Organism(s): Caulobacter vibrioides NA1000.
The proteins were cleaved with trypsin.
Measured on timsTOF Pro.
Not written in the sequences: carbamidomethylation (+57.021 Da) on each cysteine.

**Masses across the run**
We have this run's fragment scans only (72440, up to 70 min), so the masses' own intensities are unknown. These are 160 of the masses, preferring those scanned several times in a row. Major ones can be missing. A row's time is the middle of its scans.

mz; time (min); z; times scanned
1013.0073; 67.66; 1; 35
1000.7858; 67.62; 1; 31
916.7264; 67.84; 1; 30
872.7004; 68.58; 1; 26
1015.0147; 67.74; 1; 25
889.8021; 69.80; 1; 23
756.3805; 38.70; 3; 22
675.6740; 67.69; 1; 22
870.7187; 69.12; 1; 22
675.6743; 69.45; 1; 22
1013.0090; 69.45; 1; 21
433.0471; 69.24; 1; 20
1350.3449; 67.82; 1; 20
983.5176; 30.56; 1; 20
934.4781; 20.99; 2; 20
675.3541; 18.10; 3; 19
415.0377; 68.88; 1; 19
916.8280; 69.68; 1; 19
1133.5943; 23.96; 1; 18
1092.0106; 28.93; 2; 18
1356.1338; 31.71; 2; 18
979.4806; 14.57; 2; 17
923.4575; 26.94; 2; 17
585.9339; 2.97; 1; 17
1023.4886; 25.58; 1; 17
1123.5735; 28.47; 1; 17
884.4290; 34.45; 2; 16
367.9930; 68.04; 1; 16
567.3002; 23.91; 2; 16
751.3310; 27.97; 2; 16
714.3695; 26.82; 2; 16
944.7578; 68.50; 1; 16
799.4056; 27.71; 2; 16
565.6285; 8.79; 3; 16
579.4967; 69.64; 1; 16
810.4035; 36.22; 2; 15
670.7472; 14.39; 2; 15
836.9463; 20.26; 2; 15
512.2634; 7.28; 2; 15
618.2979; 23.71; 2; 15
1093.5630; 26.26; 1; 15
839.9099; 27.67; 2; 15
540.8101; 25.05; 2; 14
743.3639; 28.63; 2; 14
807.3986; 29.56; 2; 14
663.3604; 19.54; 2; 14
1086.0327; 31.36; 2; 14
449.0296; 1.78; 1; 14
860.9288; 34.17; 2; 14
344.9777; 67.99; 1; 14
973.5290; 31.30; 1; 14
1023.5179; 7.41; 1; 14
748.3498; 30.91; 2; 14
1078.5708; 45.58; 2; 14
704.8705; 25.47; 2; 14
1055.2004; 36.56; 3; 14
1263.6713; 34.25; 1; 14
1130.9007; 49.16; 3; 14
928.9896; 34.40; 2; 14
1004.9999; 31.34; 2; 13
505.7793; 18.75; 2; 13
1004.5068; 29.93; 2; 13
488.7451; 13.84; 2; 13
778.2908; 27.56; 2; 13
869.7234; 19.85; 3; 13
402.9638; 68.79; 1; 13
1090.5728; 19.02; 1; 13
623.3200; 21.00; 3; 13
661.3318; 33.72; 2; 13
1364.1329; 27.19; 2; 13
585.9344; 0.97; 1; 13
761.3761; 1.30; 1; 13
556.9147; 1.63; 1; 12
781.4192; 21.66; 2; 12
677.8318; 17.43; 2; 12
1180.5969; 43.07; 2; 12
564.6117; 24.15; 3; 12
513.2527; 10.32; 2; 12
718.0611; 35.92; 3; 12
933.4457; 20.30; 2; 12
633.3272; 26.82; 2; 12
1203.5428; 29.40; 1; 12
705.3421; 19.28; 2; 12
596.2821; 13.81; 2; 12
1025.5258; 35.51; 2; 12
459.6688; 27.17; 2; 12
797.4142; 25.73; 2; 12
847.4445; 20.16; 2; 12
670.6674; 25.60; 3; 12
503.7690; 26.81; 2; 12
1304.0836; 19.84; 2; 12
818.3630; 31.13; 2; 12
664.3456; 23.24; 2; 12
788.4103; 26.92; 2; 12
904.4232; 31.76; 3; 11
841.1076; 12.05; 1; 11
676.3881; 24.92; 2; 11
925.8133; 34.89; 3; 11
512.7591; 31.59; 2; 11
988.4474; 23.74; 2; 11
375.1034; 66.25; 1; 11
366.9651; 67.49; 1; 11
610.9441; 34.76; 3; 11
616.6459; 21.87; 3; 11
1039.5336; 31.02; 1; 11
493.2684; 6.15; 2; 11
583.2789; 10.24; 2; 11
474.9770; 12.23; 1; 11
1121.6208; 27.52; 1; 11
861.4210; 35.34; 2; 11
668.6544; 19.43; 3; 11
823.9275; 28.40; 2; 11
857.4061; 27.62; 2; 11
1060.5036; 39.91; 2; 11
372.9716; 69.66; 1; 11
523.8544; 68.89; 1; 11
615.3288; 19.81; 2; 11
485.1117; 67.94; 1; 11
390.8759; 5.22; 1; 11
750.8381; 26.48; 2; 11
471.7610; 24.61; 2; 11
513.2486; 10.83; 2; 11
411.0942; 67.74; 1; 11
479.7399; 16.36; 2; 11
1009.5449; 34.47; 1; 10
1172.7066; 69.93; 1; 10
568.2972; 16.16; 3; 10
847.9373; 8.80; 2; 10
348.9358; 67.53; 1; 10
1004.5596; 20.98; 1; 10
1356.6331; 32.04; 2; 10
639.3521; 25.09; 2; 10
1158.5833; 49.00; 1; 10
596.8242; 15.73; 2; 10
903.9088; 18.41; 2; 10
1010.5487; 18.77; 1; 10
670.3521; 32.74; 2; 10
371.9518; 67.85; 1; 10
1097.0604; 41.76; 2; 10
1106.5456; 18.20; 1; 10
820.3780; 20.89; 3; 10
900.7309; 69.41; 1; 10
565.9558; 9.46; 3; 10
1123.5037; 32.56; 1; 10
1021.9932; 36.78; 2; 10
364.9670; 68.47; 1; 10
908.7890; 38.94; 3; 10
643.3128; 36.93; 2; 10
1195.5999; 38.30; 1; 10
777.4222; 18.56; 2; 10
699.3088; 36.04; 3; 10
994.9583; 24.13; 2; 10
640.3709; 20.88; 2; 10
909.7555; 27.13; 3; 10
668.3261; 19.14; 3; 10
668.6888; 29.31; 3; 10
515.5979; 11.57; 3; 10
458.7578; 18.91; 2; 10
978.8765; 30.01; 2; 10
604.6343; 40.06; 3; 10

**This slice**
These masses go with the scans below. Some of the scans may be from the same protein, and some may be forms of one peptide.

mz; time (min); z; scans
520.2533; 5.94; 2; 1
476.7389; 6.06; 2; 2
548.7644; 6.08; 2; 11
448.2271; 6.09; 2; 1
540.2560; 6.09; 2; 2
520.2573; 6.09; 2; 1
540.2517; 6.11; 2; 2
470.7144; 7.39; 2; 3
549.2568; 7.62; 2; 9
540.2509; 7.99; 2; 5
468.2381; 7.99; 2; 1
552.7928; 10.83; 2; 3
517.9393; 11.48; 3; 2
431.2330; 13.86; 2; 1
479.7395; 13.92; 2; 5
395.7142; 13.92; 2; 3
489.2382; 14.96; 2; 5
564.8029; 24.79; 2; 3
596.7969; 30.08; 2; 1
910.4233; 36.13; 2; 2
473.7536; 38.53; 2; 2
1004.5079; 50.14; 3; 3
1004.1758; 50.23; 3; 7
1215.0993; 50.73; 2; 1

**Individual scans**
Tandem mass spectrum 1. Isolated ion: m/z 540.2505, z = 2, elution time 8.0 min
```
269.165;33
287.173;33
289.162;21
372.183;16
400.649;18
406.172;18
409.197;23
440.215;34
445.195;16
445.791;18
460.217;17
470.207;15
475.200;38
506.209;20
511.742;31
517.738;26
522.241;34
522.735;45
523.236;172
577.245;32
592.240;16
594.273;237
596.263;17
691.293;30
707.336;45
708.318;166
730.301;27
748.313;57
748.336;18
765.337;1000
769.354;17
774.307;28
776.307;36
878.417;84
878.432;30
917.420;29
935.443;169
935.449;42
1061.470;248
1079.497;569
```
Rank 1: GSGIGNAN[-17.0265]HNR
Estimated confidence: 0.65
Competing matches: GSGIGNANHN[-17.0265]R (0.10); anything else (0.25)
The peaks do not settle the modification site.
From: TonB dependent receptor (CCNA_03615, A0A0H3CDK2), if the peptide is right
Annotation (first sequence):
y2	289.16
b5	372.18
y3-NH3	409.20
y4-NH3	506.21
y10(2+)	511.74
y4	523.24
y5-NH3	577.25
y5	594.27
y6-NH3	691.29
y6	708.32
y7-NH3	748.31
y7	765.34
b9-NH3	774.31
y8	878.42
y9	935.44
prec	1079.50

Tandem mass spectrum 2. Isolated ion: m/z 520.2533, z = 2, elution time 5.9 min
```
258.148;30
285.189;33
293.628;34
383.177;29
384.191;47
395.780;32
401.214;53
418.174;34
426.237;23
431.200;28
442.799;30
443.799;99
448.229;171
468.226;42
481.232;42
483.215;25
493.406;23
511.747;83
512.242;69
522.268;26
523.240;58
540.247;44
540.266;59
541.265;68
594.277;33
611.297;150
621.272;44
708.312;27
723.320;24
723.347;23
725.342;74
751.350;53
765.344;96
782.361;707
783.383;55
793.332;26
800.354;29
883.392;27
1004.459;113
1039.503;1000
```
Rank 1: SGIGNANHNR
Estimated confidence: 0.99
From: TonB dependent receptor (CCNA_03615, A0A0H3CDK2)
Annotation:
b3	258.15
y7-NH3(2+)	383.18
y8(2+)	448.23
y9-NH3(2+)	468.23
b6-NH3	483.22
prec-NH3(2+)	511.75
y4-NH3	523.24
y4	540.27
y5-NH3	594.28
y5	611.30
y6-NH3	708.31
y6	725.34
b8	751.35
y7-NH3	765.34
y7	782.36
prec	1039.50

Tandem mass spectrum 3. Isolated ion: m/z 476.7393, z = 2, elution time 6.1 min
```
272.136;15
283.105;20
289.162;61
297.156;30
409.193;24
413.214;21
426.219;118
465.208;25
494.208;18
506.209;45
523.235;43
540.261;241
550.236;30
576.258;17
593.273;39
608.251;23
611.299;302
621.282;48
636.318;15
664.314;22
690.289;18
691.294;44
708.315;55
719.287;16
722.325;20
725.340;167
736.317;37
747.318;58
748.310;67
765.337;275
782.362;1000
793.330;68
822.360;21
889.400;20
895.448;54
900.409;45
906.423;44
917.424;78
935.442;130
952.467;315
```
Relative to scan 2, this peptide measures about 87.03 Da lighter. Shared peaks include that scan's y4, y5, y6 and y7. Moved by the same mass: scan 2's b8 to 664.31 (b7 here).
Rank 1: GIGNANHNR
Estimated confidence: 0.99
From: TonB dependent receptor (CCNA_03615, A0A0H3CDK2)
Annotation:
y2-NH3	272.14
y2	289.16
y3-NH3	409.19
b5	413.21
y3	426.22
y4-NH3	523.24
y4	540.26
y5	611.30
a7	636.32
b7	664.31
y6-NH3	708.32
y6	725.34
y7-NH3	765.34
y7	782.36
y8	895.45
prec	952.47

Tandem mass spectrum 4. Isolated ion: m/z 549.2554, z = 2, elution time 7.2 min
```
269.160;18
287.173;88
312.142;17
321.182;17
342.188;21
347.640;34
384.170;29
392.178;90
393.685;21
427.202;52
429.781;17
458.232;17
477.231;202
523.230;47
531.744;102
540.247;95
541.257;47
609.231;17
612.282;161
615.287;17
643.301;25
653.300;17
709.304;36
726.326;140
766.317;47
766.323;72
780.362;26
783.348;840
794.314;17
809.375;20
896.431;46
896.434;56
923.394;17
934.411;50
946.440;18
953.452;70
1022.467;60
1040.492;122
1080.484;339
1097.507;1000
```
Rank 1: GSGIGNANHN[+0.9840]R
Estimated confidence: 0.95
From: TonB dependent receptor (CCNA_03615, A0A0H3CDK2)
Annotation:
y7(2+)	392.18
y3	427.20
y9(2+)	477.23
prec-H2O(2+)	540.25
y5	612.28
b8-H2O	653.30
y6-NH3	709.30
y6	726.33
y7-NH3	766.32
y7	783.35
y8	896.43
b10	923.39
y9	953.45
y10-H2O	1022.47
y10	1040.49
prec	1097.51

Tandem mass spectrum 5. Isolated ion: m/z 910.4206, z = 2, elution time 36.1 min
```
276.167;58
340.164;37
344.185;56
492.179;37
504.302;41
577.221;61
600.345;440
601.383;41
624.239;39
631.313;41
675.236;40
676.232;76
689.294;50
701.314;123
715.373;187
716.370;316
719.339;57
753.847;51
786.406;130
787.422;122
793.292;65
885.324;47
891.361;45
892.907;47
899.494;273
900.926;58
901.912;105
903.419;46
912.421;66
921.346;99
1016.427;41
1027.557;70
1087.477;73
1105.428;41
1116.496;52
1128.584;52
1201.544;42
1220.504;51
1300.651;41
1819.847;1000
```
Rank 1: EADGFGDTQIADPLNTR
Estimated confidence: 0.99
From: TonB dependent receptor (CCNA_03615, A0A0H3CDK2)
Annotation:
y2	276.17
b6	577.22
y5	600.35
y6	715.37
y7	786.41
b8	793.29
y8	899.49
prec-NH3(2+)	901.91
b9	921.35
b10-H2O	1016.43
y9	1027.56
b11-H2O	1087.48
y10	1128.58
b12	1220.50
y12	1300.65
prec	1819.85

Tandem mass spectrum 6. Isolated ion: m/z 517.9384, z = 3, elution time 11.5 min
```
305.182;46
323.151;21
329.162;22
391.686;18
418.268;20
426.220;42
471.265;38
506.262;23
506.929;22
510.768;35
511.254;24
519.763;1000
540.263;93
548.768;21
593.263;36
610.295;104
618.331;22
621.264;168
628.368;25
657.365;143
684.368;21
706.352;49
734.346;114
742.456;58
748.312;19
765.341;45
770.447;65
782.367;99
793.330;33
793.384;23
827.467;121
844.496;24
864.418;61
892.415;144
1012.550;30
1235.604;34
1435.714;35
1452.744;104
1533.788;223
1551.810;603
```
Compared with scan 2, the neutral mass is about 512.30 Da heavier. Recurring here: scan 2's y4 and y7. Moved by the same mass: scan 2's b3 to 770.45 (b8 here).
Rank 1: VSIRGSGIGNANHNR
Estimated confidence: 0.99
From: TonB dependent receptor (CCNA_03615, A0A0H3CDK2)
Annotation:
y7(2+)	391.69
y3	426.22
b10(2+)	471.27
y10-H2O(2+)	511.25
y4	540.26
y11(2+)	548.77
b7	657.37
a8	742.46
y7-NH3	765.34
b8	770.45
y7	782.37
b9	827.47
b11	1012.55
y12-NH3	1235.60
y14-NH3	1435.71
y14	1452.74
prec	1551.81

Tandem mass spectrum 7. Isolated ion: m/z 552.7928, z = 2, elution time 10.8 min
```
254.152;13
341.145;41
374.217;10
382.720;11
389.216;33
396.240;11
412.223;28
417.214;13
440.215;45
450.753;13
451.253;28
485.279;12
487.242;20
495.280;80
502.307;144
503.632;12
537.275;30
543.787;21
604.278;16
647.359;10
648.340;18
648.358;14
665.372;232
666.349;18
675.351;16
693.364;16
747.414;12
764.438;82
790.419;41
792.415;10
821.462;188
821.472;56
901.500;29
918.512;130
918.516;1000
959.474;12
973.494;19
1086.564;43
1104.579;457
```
Rank 1: DAPGVYAQRK
Estimated confidence: 0.99
From: TonB dependent receptor (CCNA_03615, A0A0H3CDK2)
Annotation:
PGV internal	254.15
b4	341.15
y6(2+)	382.72
PGVY internal	417.21
b5	440.22
y8-NH3(2+)	451.25
y4-NH3	485.28
y9(2+)	495.28
y4	502.31
prec-H2O(2+)	543.79
y5-NH3	648.34
y5	665.37
y6-NH3	747.41
y6	764.44
y7	821.46
y8	918.52
prec	1104.58

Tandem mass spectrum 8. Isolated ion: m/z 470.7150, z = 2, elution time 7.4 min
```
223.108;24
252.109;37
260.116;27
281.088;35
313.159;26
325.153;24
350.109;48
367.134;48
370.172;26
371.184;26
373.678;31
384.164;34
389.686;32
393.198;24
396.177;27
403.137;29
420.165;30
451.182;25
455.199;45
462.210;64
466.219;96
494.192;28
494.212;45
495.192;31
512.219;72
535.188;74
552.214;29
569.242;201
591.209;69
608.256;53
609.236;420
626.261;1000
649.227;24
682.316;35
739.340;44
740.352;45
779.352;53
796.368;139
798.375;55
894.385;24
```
Compared with scan 4, the neutral mass is about 157.08 Da lighter. Shifted by that mass: that scan's y5 to 455.20 (y4 here), y6 to 569.24 (y5 here), y7 to 626.26 (y6 here), y8 to 739.34 (y7 here), y9 to 796.37 (y8 here).
Rank 1: GSGIGNANHN
Estimated confidence: 0.99
From: TonB dependent receptor (CCNA_03615, A0A0H3CDK2)
Annotation:
y2-H2O	252.11
y3-NH3	367.13
y7(2+)	370.17
y3	384.16
b9-NH3(2+)	396.18
y4	455.20
y5-NH3	552.21
y5	569.24
y6-NH3	609.24
y6	626.26
y7	739.34
y8-NH3	779.35
y8	796.37

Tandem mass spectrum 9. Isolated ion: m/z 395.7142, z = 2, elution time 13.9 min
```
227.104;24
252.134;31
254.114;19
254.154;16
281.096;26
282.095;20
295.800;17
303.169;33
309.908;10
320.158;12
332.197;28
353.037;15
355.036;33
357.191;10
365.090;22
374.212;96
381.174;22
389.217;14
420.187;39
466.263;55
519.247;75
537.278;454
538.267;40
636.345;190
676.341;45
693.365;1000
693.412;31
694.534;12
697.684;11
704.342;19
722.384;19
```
Rank 1: PGVYAQR
Estimated confidence: 0.98
From: TonB dependent receptor (CCNA_03615, A0A0H3CDK2)
Annotation:
b3	254.15
GVY internal	320.16
y3-NH3	357.19
y3	374.21
y4	537.28
y5	636.35
y6-NH3	676.34
y6	693.37

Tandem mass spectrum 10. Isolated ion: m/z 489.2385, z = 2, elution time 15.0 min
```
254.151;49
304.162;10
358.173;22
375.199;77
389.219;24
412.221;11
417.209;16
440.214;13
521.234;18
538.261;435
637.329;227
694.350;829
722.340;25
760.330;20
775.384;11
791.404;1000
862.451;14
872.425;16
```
Compared with scan 7, this peptide measures about 127.11 Da lighter. Shared peaks include scan 7's b5. Shifted by that mass: scan 7's y4 to 375.20 (y3 here), y5 to 538.26 (y4 here), y6 to 637.33 (y5 here), y7 to 694.35 (y6 here), y8 to 791.40 (y7 here).
Rank 1: DAPGVYAQ[+0.9840]R
Estimated confidence: 0.99
From: TonB dependent receptor (CCNA_03615, A0A0H3CDK2)
Annotation:
PGV internal	254.15
y2	304.16
y3-NH3	358.17
y3	375.20
a5	412.22
b5	440.21
y4-NH3	521.23
y4	538.26
y5	637.33
y6	694.35
y7	791.40
y8	862.45

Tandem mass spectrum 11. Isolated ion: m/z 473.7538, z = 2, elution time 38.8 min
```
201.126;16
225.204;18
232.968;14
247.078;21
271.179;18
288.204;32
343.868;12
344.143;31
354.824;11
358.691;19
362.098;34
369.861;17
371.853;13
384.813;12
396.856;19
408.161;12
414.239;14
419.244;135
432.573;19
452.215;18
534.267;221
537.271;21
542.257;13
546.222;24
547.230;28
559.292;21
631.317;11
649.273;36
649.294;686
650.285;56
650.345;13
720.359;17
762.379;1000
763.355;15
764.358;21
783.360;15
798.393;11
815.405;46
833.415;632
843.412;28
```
Rank 1: LALDDMLR
Estimated confidence: 0.99
From: TonB dependent receptor (CCNA_03615, A0A0H3CDK2)
Annotation:
y2	288.20
LDD internal	344.14
DDM internal	362.10
y3	419.24
y4	534.27
y5	649.29
y6	762.38
y7-H2O	815.41
y7	833.42

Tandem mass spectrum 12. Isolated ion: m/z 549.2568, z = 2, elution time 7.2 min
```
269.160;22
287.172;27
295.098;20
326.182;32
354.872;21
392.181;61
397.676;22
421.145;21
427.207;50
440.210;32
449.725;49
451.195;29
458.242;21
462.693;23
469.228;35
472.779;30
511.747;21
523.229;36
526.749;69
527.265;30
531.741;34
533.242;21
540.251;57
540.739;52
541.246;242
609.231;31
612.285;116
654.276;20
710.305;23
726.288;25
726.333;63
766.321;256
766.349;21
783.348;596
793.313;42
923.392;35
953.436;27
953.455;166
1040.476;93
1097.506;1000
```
The same precursor as scan 4 and at about the same time. Recurring here: that scan's b10, y3, y5, y6, y7, y7(2+), y9 and y10.
Rank 1: GSGIGNANHN[+0.9840]R
Estimated confidence: 0.95
From: TonB dependent receptor (CCNA_03615, A0A0H3CDK2)
Annotation:
y7(2+)	392.18
y3	427.21
y8-NH3(2+)	440.21
y10-H2O(2+)	511.75
prec-H2O(2+)	540.25
prec-NH3(2+)	540.74
y4	541.25
y5	612.29
b8-NH3	654.28
y6	726.33
y7-NH3	766.32
y7	783.35
b10	923.39
y9	953.46
y10	1040.48
prec	1097.51

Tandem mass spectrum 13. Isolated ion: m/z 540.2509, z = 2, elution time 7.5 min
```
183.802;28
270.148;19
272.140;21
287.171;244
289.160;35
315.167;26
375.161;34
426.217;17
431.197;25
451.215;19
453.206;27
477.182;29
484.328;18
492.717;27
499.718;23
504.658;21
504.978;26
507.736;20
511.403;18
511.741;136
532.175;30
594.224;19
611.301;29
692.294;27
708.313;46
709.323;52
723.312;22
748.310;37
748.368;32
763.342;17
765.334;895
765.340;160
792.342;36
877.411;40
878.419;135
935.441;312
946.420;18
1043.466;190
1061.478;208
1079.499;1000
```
Against scan 4, the neutral mass is about 18.01 Da lighter. Moved by the same mass: that scan's y6 to 708.31, y7 to 765.34, y8 to 878.42, y9 to 935.44.
Rank 1: GSGIGN[-17.0265]ANHNR
Estimated confidence: 0.70
Competing matches: anything else (0.30)
From: TonB dependent receptor (CCNA_03615, A0A0H3CDK2), if the peptide is right
Annotation:
y2-NH3	272.14
a4	287.17
y2	289.16
b4	315.17
y3	426.22
y8-NH3(2+)	431.20
y10(2+)	511.74
y5	611.30
y6	708.31
y7-NH3	748.31
y7	765.34
y8	878.42
y9	935.44
prec	1079.50

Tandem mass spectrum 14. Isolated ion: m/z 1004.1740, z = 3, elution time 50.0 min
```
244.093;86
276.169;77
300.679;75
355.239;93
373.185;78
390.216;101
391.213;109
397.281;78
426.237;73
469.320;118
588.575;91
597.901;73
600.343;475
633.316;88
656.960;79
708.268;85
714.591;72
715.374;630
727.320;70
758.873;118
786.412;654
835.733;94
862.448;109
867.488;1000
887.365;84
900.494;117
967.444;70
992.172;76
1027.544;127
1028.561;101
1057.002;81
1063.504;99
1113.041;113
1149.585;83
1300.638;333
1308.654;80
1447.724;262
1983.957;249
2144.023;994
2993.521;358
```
Relative to scan 5, the neutral mass is about 1190.67 Da heavier. Shared peaks include scan 5's y2, y5, y6, y7, y9 and y12. Shifted by that mass: that scan's b8 to 1983.96 (b20 here).
Rank 1: GLLIAQDGVPLNEADGFGDTQIADPLNTR
Estimated confidence: 0.90
From: TonB dependent receptor (CCNA_03615, A0A0H3CDK2)
Annotation:
QD internal	244.09
y2	276.17
y5(2+)	300.68
y3-NH3	373.19
y3	390.22
b4	397.28
PLNT internal	426.24
y5	600.34
y6	715.37
y7	786.41
b9	867.49
y18(2+)	967.44
y9	1027.54
y20-H2O(2+)	1063.50
y21-H2O(2+)	1113.04
y12	1300.64
y13	1447.72
b20	1983.96
y20	2144.02

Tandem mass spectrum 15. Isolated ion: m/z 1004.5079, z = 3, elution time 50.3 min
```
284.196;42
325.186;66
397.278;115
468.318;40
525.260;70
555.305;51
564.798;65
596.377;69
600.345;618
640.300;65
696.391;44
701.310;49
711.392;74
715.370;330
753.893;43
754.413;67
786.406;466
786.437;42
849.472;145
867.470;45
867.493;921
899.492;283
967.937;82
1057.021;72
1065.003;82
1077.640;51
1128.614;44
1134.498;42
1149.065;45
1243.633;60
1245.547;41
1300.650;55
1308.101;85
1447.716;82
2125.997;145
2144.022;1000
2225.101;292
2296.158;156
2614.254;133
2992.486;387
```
Rank 1: GLLIAQDGVPLNEADGFGDTQIADPLNTR as its M+1 isotope
Estimated confidence: 0.90
From: TonB dependent receptor (CCNA_03615, A0A0H3CDK2)
Annotation:
b3	284.20
PLN internal	325.19
b4	397.28
b5	468.32
y10(2+)	564.80
b6	596.38
y5	600.35
b7	711.39
y6	715.37
y7	786.41
b9-H2O	849.47
b9	867.49
y8	899.49
b11	1077.64
y10	1128.61
y11	1243.63
y12	1300.65
y13	1447.72
y20-H2O	2126.00
y20	2144.02
b22	2225.10
b23	2296.16
y25	2614.25

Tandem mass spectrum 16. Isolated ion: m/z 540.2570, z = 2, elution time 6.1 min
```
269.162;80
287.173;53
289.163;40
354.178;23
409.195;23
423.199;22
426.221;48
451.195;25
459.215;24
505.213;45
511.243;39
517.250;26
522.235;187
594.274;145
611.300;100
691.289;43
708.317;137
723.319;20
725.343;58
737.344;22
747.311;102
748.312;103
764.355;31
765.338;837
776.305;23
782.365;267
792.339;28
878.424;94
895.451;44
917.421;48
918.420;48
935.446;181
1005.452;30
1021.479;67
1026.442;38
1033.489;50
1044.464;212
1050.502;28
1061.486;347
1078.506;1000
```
Rank 1: unassigned

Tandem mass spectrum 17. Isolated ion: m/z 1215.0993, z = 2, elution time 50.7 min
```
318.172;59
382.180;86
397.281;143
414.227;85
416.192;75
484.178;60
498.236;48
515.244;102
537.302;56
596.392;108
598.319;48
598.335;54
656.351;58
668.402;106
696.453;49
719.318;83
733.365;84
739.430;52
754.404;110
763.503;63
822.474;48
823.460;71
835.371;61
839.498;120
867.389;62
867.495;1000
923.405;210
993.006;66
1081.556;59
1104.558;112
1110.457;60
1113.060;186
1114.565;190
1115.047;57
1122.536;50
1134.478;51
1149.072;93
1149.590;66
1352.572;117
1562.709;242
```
Against scan 14, the neutral mass is about 581.32 Da lighter. Recurring here: scan 14's b4 and b9. Moved by the same mass: that scan's y12 to 719.32 (y7 here), y20 to 1562.71 (y15 here).
Rank 1: GLLIAQDGVPLNEADGFGDTQIAD
Estimated confidence: 0.90
From: TonB dependent receptor (CCNA_03615, A0A0H3CDK2)
Annotation:
y3	318.17
b4	397.28
y7	719.32
a9	839.50
b9	867.50
y9	923.41
y13	1352.57
y15	1562.71

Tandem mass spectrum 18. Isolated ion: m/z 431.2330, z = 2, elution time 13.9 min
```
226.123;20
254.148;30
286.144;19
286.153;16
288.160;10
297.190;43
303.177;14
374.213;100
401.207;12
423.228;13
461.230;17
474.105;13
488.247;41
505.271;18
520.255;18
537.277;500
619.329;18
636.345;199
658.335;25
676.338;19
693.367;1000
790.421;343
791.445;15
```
Against scan 9, the neutral mass is about 71.04 Da heavier. The peaks in common include that scan's y3, y4, y5 and y6.
Rank 1: APGVYAQR
Estimated confidence: 0.99
From: TonB dependent receptor (CCNA_03615, A0A0H3CDK2)
Annotation:
PGV internal	254.15
y2-NH3	286.15
y2	303.18
y3	374.21
b5	488.25
y4-NH3	520.26
y4	537.28
y5	636.35
y6-NH3	676.34
y6	693.37
y7	790.42

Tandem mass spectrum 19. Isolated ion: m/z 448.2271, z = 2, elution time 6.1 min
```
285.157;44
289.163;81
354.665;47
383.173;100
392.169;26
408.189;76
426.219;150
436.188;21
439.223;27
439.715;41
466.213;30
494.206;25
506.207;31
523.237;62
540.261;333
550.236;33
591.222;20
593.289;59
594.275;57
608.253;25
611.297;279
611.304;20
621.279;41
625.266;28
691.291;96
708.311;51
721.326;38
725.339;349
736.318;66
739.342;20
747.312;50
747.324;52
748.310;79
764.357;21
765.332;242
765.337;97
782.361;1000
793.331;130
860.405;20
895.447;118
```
Compared with scan 3, the neutral mass is about 57.02 Da lighter. The peaks in common include that scan's y2, y3, y4, y5, y6 and y7.
Rank 1: IGNANHNR
Estimated confidence: 0.99
From: TonB dependent receptor (CCNA_03615, A0A0H3CDK2)
Annotation:
b3	285.16
y2	289.16
y6-NH3(2+)	354.67
y7-NH3(2+)	383.17
y3	426.22
prec-H2O(2+)	439.22
prec-NH3(2+)	439.72
y4-NH3	523.24
y4	540.26
y5-NH3	594.28
y5	611.30
y6-NH3	708.31
b7	721.33
y6	725.34
y7-NH3	765.34
y7	782.36
prec	895.45

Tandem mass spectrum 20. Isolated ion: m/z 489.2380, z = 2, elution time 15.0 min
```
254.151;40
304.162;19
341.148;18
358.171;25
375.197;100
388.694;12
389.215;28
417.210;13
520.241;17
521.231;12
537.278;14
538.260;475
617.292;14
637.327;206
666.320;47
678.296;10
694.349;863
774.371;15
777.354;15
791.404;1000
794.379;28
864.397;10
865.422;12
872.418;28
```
Same precursor as scan 10 and at about the same time. Recurring here: scan 10's y2, y3, y4, y5, y6 and y7.
Rank 1: DAPGVYAQ[+0.9840]R
Estimated confidence: 0.99
From: TonB dependent receptor (CCNA_03615, A0A0H3CDK2)
Annotation:
PGV internal	254.15
y2	304.16
b4	341.15
y3-NH3	358.17
y3	375.20
PGVY internal	417.21
y4-NH3	521.23
y4	538.26
PGVYAQ[+0.9840] internal	617.29
y5	637.33
y6	694.35
y7-NH3	774.37
y7	791.40

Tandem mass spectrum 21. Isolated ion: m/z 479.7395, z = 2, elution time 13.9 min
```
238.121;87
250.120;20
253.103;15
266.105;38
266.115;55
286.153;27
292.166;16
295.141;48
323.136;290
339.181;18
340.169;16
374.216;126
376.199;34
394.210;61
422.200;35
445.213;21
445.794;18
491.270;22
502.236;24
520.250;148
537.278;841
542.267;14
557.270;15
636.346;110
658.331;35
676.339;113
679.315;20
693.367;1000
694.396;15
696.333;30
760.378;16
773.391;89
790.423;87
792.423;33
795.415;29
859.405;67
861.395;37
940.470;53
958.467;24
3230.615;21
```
Against scan 18, this peptide measures about 97.01 Da heavier. Recurring here: scan 18's y3, y4, y5, y6 and y7.
Rank 1: D[-18.0106]APGVYAQR
Estimated confidence: 0.90
From: TonB dependent receptor (CCNA_03615, A0A0H3CDK2)
Annotation:
a3	238.12
b3	266.12
y2-NH3	286.15
a4	295.14
b4	323.14
y3	374.22
a5	394.21
b5	422.20
y4-NH3	520.25
y4	537.28
y5	636.35
y6-NH3	676.34
y6	693.37
y7-NH3	773.39
y7	790.42

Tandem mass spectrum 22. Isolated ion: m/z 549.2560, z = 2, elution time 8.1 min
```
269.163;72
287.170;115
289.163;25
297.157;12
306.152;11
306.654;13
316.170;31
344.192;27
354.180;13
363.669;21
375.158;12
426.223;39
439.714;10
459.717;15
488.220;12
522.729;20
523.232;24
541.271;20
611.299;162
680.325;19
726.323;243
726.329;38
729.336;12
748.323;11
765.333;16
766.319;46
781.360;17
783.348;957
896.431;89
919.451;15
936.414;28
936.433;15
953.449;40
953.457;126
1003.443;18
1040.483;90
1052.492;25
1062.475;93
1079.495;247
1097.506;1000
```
Same precursor as scan 4. A modification may sit on another residue here, which would move the fragments between the two sites. Shared peaks include scan 4's y6, y7, y8, y9 and y10.
Rank 1: GSGIGN[+0.9840]ANHNR
Estimated confidence: 0.99
From: TonB dependent receptor (CCNA_03615, A0A0H3CDK2)
Annotation:
y2	289.16
b4-H2O	297.16
y5(2+)	306.15
b5-H2O	354.18
y6(2+)	363.67
y3	426.22
y4-NH3	523.23
y5	611.30
y6	726.33
y7-NH3	766.32
y7	783.35
y8	896.43
y9-NH3	936.43
y9	953.46
y10	1040.48
prec	1097.51

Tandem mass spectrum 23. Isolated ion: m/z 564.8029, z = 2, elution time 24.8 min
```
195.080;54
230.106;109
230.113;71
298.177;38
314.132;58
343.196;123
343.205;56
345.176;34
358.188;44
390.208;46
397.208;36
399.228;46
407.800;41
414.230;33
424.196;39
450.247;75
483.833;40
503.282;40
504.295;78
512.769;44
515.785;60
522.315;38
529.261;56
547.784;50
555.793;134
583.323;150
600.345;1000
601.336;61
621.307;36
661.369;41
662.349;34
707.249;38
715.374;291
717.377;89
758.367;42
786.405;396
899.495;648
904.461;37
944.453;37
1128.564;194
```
Relative to scan 5, this peptide measures about 691.24 Da lighter. The peaks in common include scan 5's y5, y6, y7 and y8. Moved by the same mass: that scan's b9 to 230.11 (b2 here), b12 to 529.26 (b5 here).
Rank 1: TQIADPLNTR
Estimated confidence: 0.99
From: TonB dependent receptor (CCNA_03615, A0A0H3CDK2)
Annotation:
b2	230.11
b3	343.20
y6(2+)	358.19
y3	390.21
b4-NH3	397.21
b4	414.23
y8(2+)	450.25
b5	529.26
prec-H2O(2+)	555.79
y5-NH3	583.32
y5	600.35
y6	715.37
y7	786.41
y8	899.50

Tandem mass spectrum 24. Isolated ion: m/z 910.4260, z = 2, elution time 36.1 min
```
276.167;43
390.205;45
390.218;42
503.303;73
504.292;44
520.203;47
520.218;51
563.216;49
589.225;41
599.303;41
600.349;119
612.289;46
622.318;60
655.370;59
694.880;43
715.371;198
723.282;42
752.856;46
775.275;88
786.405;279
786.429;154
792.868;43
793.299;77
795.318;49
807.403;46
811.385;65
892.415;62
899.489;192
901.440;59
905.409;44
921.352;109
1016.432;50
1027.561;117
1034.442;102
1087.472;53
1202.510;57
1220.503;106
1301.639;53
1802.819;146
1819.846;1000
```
Same precursor as scan 5 and at about the same time. The peaks in common include scan 5's b9, b12, y2, y5, y6, y7, y8 and y9.
Rank 1: EADGFGDTQIADPLNTR
Estimated confidence: 0.99
From: TonB dependent receptor (CCNA_03615, A0A0H3CDK2)
Annotation:
y2	276.17
y3	390.21
y4	503.30
b5	520.20
y5	600.35
y11(2+)	622.32
y6	715.37
b8-H2O	775.28
y7	786.41
b8	793.30
y8	899.49
b9	921.35
b10-H2O	1016.43
y9	1027.56
b10	1034.44
b11-H2O	1087.47
b12-H2O	1202.51
b12	1220.50
prec	1819.85

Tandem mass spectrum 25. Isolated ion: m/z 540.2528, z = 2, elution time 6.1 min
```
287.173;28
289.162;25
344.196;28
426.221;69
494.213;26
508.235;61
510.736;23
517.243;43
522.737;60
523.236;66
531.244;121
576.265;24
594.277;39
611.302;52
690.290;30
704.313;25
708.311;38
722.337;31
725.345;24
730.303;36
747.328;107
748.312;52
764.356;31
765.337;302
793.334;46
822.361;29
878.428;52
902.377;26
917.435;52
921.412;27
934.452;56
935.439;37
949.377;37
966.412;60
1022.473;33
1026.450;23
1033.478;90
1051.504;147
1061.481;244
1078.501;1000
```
Rank 1: no peptide assigned

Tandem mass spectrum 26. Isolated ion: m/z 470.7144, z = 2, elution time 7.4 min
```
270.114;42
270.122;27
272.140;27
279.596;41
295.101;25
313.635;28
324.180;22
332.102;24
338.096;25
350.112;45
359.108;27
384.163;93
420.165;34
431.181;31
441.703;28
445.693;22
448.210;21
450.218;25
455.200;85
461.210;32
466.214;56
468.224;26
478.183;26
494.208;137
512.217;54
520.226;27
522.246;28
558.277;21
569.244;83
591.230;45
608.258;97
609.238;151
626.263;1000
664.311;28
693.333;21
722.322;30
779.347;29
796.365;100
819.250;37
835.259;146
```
Same precursor as scan 8 and at about the same time. Shared peaks include that scan's y3, y4, y5, y6 and y8.
Rank 1: GSGIGNANHN
Estimated confidence: 0.99
From: TonB dependent receptor (CCNA_03615, A0A0H3CDK2)
Annotation:
y2	270.12
y6(2+)	313.64
y3	384.16
y4	455.20
b6-H2O	468.22
y5	569.24
y6-NH3	609.24
y6	626.26
y7-NH3	722.32
y8-NH3	779.35
y8	796.37

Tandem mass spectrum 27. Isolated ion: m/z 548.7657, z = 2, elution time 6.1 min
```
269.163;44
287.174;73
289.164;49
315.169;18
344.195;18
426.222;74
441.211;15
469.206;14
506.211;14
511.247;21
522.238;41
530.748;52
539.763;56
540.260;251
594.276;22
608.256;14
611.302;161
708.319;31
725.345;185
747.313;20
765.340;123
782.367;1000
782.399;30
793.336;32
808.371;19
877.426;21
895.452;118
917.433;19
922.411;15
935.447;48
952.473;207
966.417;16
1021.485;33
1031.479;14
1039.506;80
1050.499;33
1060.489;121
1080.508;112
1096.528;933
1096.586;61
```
Against scan 4, this peptide measures about 0.98 Da lighter. Shifted by that mass: scan 4's b10 to 922.41, y3 to 426.22, y5 to 611.30, y6 to 725.35, y7 to 782.37.
Rank 1: GSGIGNANHNR
Estimated confidence: 0.99
From: TonB dependent receptor (CCNA_03615, A0A0H3CDK2)
Annotation:
a4	287.17
y2	289.16
b4	315.17
y3	426.22
b6-NH3	469.21
y10-H2O(2+)	511.25
prec-H2O(2+)	539.76
y4	540.26
y5-NH3	594.28
y5	611.30
y6-NH3	708.32
y6	725.35
y7-NH3	765.34
y7	782.37
b9	808.37
y8	895.45
b10	922.41
y9-NH3	935.45
y9	952.47
y10	1039.51
prec	1096.53

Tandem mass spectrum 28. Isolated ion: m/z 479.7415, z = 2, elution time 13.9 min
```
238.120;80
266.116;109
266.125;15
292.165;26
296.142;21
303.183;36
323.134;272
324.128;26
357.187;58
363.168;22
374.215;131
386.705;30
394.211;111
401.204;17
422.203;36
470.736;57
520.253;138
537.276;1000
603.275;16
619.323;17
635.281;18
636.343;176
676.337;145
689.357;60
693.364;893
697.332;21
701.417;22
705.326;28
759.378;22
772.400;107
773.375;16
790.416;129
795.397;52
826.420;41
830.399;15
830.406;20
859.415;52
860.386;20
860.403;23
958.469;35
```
Same precursor as scan 21 and at about the same time. Shared peaks include scan 21's b3, b4, b5, y3, y4, y5, y6 and y7.
Rank 1: D[-18.0106]APGVYAQR
Estimated confidence: 0.85
Competing matches: anything else (0.15)
From: TonB dependent receptor (CCNA_03615, A0A0H3CDK2)
Annotation:
a3	238.12
b3	266.12
y2	303.18
b4	323.13
y3-NH3	357.19
YAQ internal	363.17
y3	374.22
a5	394.21
b5	422.20
prec-H2O(2+)	470.74
y4-NH3	520.25
y4	537.28
y5-NH3	619.32
y5	636.34
y6-NH3	676.34
y6	693.36
y7	790.42
prec	958.47

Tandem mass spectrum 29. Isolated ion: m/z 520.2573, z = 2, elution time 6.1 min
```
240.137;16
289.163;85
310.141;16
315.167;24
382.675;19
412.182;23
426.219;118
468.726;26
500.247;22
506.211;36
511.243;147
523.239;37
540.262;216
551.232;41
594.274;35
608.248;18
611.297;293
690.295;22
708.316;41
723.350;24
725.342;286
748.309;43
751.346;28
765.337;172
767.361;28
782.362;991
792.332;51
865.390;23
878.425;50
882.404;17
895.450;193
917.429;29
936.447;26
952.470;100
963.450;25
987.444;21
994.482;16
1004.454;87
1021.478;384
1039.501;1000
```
The same precursor as scan 2 and at about the same time. Shared peaks include that scan's b8, y4, y5, y6 and y7.
Rank 1: SGIGNANHNR
Estimated confidence: 0.99
From: TonB dependent receptor (CCNA_03615, A0A0H3CDK2)
Annotation:
b3-H2O	240.14
y2	289.16
b4	315.17
b5-NH3	412.18
y3	426.22
b6	500.25
prec-H2O(2+)	511.24
y4-NH3	523.24
y4	540.26
y5-NH3	594.27
y5	611.30
y6-NH3	708.32
a8	723.35
y6	725.34
b8	751.35
y7-NH3	765.34
y7	782.36
b9	865.39
y8-NH3	878.43
y8	895.45
y9	952.47
prec	1039.50

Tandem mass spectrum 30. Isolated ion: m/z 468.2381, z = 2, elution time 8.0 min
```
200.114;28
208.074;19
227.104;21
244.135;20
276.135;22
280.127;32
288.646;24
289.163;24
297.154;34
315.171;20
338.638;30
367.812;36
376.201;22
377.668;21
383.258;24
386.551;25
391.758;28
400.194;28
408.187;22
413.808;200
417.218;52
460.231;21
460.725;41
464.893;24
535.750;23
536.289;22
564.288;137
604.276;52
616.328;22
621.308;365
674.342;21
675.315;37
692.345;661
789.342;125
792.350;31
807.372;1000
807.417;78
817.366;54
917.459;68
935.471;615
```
Rank 1: KDAGFQNR
Estimated confidence: 0.99
From: TonB dependent receptor (CCNA_03615, A0A0H3CDK2)
Annotation:
b2-NH3	227.10
FQ internal	276.14
y2	289.16
b3-H2O	297.15
b3	315.17
y3-NH3	400.19
y3	417.22
y4	564.29
y5-NH3	604.28
y5	621.31
y6-NH3	675.32
y6	692.35
y7	807.37
prec	935.47

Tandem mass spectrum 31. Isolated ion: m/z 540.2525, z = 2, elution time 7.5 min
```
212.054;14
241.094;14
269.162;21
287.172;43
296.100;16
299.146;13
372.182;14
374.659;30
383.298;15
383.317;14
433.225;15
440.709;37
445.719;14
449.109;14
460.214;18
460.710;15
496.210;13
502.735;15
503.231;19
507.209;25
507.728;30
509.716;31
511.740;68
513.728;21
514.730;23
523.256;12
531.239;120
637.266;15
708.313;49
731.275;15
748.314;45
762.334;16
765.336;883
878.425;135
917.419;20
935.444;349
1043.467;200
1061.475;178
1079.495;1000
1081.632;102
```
Rank 1: GSGIGNAN[-17.0265]HNR
Estimated confidence: 0.25
Competing matches: GSGIGN[-17.0265]ANHNR (0.25); GSGIGNANHN[-17.0265]R (0.20); anything else (0.30)
The peaks do not settle the modification site.
From: TonB dependent receptor (CCNA_03615, A0A0H3CDK2), if the peptide is right
Annotation (first sequence):
b5	372.18
y7-NH3(2+)	374.66
y10-H2O(2+)	502.74
y10-NH3(2+)	503.23
y10(2+)	511.74
prec-H2O(2+)	531.24
b8-NH3	637.27
y6	708.31
y7-NH3	748.31
y7	765.34
y8	878.43
y9	935.44
prec	1079.50

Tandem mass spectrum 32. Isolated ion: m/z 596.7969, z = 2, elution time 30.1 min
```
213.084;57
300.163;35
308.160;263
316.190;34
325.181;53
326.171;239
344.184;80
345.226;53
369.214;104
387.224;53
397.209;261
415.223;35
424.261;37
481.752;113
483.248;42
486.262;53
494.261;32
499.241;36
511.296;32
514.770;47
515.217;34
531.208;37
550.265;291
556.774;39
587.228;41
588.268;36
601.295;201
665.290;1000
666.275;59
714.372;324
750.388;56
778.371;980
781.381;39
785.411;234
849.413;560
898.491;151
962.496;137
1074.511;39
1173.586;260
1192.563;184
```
Rank 1: Q[+0.9840]TLALDDM[+15.9949]LR
Estimated confidence: 0.99
From: TonB dependent receptor (CCNA_03615, A0A0H3CDK2)
Annotation:
b2-H2O	213.08
a3	316.19
b3-H2O	326.17
b3	344.18
a4	387.22
b4-H2O	397.21
b4	415.22
y8(2+)	481.75
y4	550.27
y5-CH4SO	601.30
y5	665.29
y6	778.37
y7-CH4SO	785.41
y7	849.41
y8	962.50

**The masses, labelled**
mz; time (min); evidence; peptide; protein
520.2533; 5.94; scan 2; SGIGNANHNR; TonB dependent receptor (A0A0H3CDK2)
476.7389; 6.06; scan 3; GIGNANHNR; TonB dependent receptor (A0A0H3CDK2)
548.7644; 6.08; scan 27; GSGIGNANHNR; TonB dependent receptor (A0A0H3CDK2)
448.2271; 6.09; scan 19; IGNANHNR; TonB dependent receptor (A0A0H3CDK2)
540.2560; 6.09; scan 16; unassigned; -
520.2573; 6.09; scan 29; SGIGNANHNR; TonB dependent receptor (A0A0H3CDK2)
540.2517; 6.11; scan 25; unassigned; -
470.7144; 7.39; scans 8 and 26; GSGIGNANHN; TonB dependent receptor (A0A0H3CDK2)
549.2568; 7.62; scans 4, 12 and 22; GSGIGN[+0.9840]ANHNR; TonB dependent receptor (A0A0H3CDK2)
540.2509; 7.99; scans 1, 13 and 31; GSGIGN[-17.0265]ANHNR (uncertain); TonB dependent receptor (A0A0H3CDK2), if the peptide is right
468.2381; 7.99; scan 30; KDAGFQNR; TonB dependent receptor (A0A0H3CDK2)
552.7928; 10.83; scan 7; DAPGVYAQRK; TonB dependent receptor (A0A0H3CDK2)
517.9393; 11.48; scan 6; VSIRGSGIGNANHNR; TonB dependent receptor (A0A0H3CDK2)
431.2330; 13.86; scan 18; APGVYAQR; TonB dependent receptor (A0A0H3CDK2)
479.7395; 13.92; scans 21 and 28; D[-18.0106]APGVYAQR; TonB dependent receptor (A0A0H3CDK2)
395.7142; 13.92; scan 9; PGVYAQR; TonB dependent receptor (A0A0H3CDK2)
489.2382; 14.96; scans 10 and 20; DAPGVYAQ[+0.9840]R; TonB dependent receptor (A0A0H3CDK2)
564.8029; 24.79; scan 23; TQIADPLNTR; TonB dependent receptor (A0A0H3CDK2)
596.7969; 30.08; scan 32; Q[+0.9840]TLALDDM[+15.9949]LR; TonB dependent receptor (A0A0H3CDK2)
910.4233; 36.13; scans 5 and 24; EADGFGDTQIADPLNTR; TonB dependent receptor (A0A0H3CDK2)
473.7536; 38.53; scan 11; LALDDMLR; TonB dependent receptor (A0A0H3CDK2)
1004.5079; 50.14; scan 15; GLLIAQDGVPLNEADGFGDTQIADPLNTR as its M+1 isotope; TonB dependent receptor (A0A0H3CDK2)
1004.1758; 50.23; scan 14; GLLIAQDGVPLNEADGFGDTQIADPLNTR; TonB dependent receptor (A0A0H3CDK2)
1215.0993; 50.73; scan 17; GLLIAQDGVPLNEADGFGDTQIAD; TonB dependent receptor (A0A0H3CDK2)

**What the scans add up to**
- Scans 2, 3, 4, 5, 6, 7, 8, 9, 10, 11, 12, 14, 15, 17, 18, 19, 20, 21, 22, 23, 24, 26, 27, 28, 29, 30 and 32: 17 peptides of TonB dependent receptor (CCNA_03615, A0A0H3CDK2). These scans cover residues 78-97, 104-147 and 177-184 of its 686 residues. Scans 1, 13 and 31 may belong here too.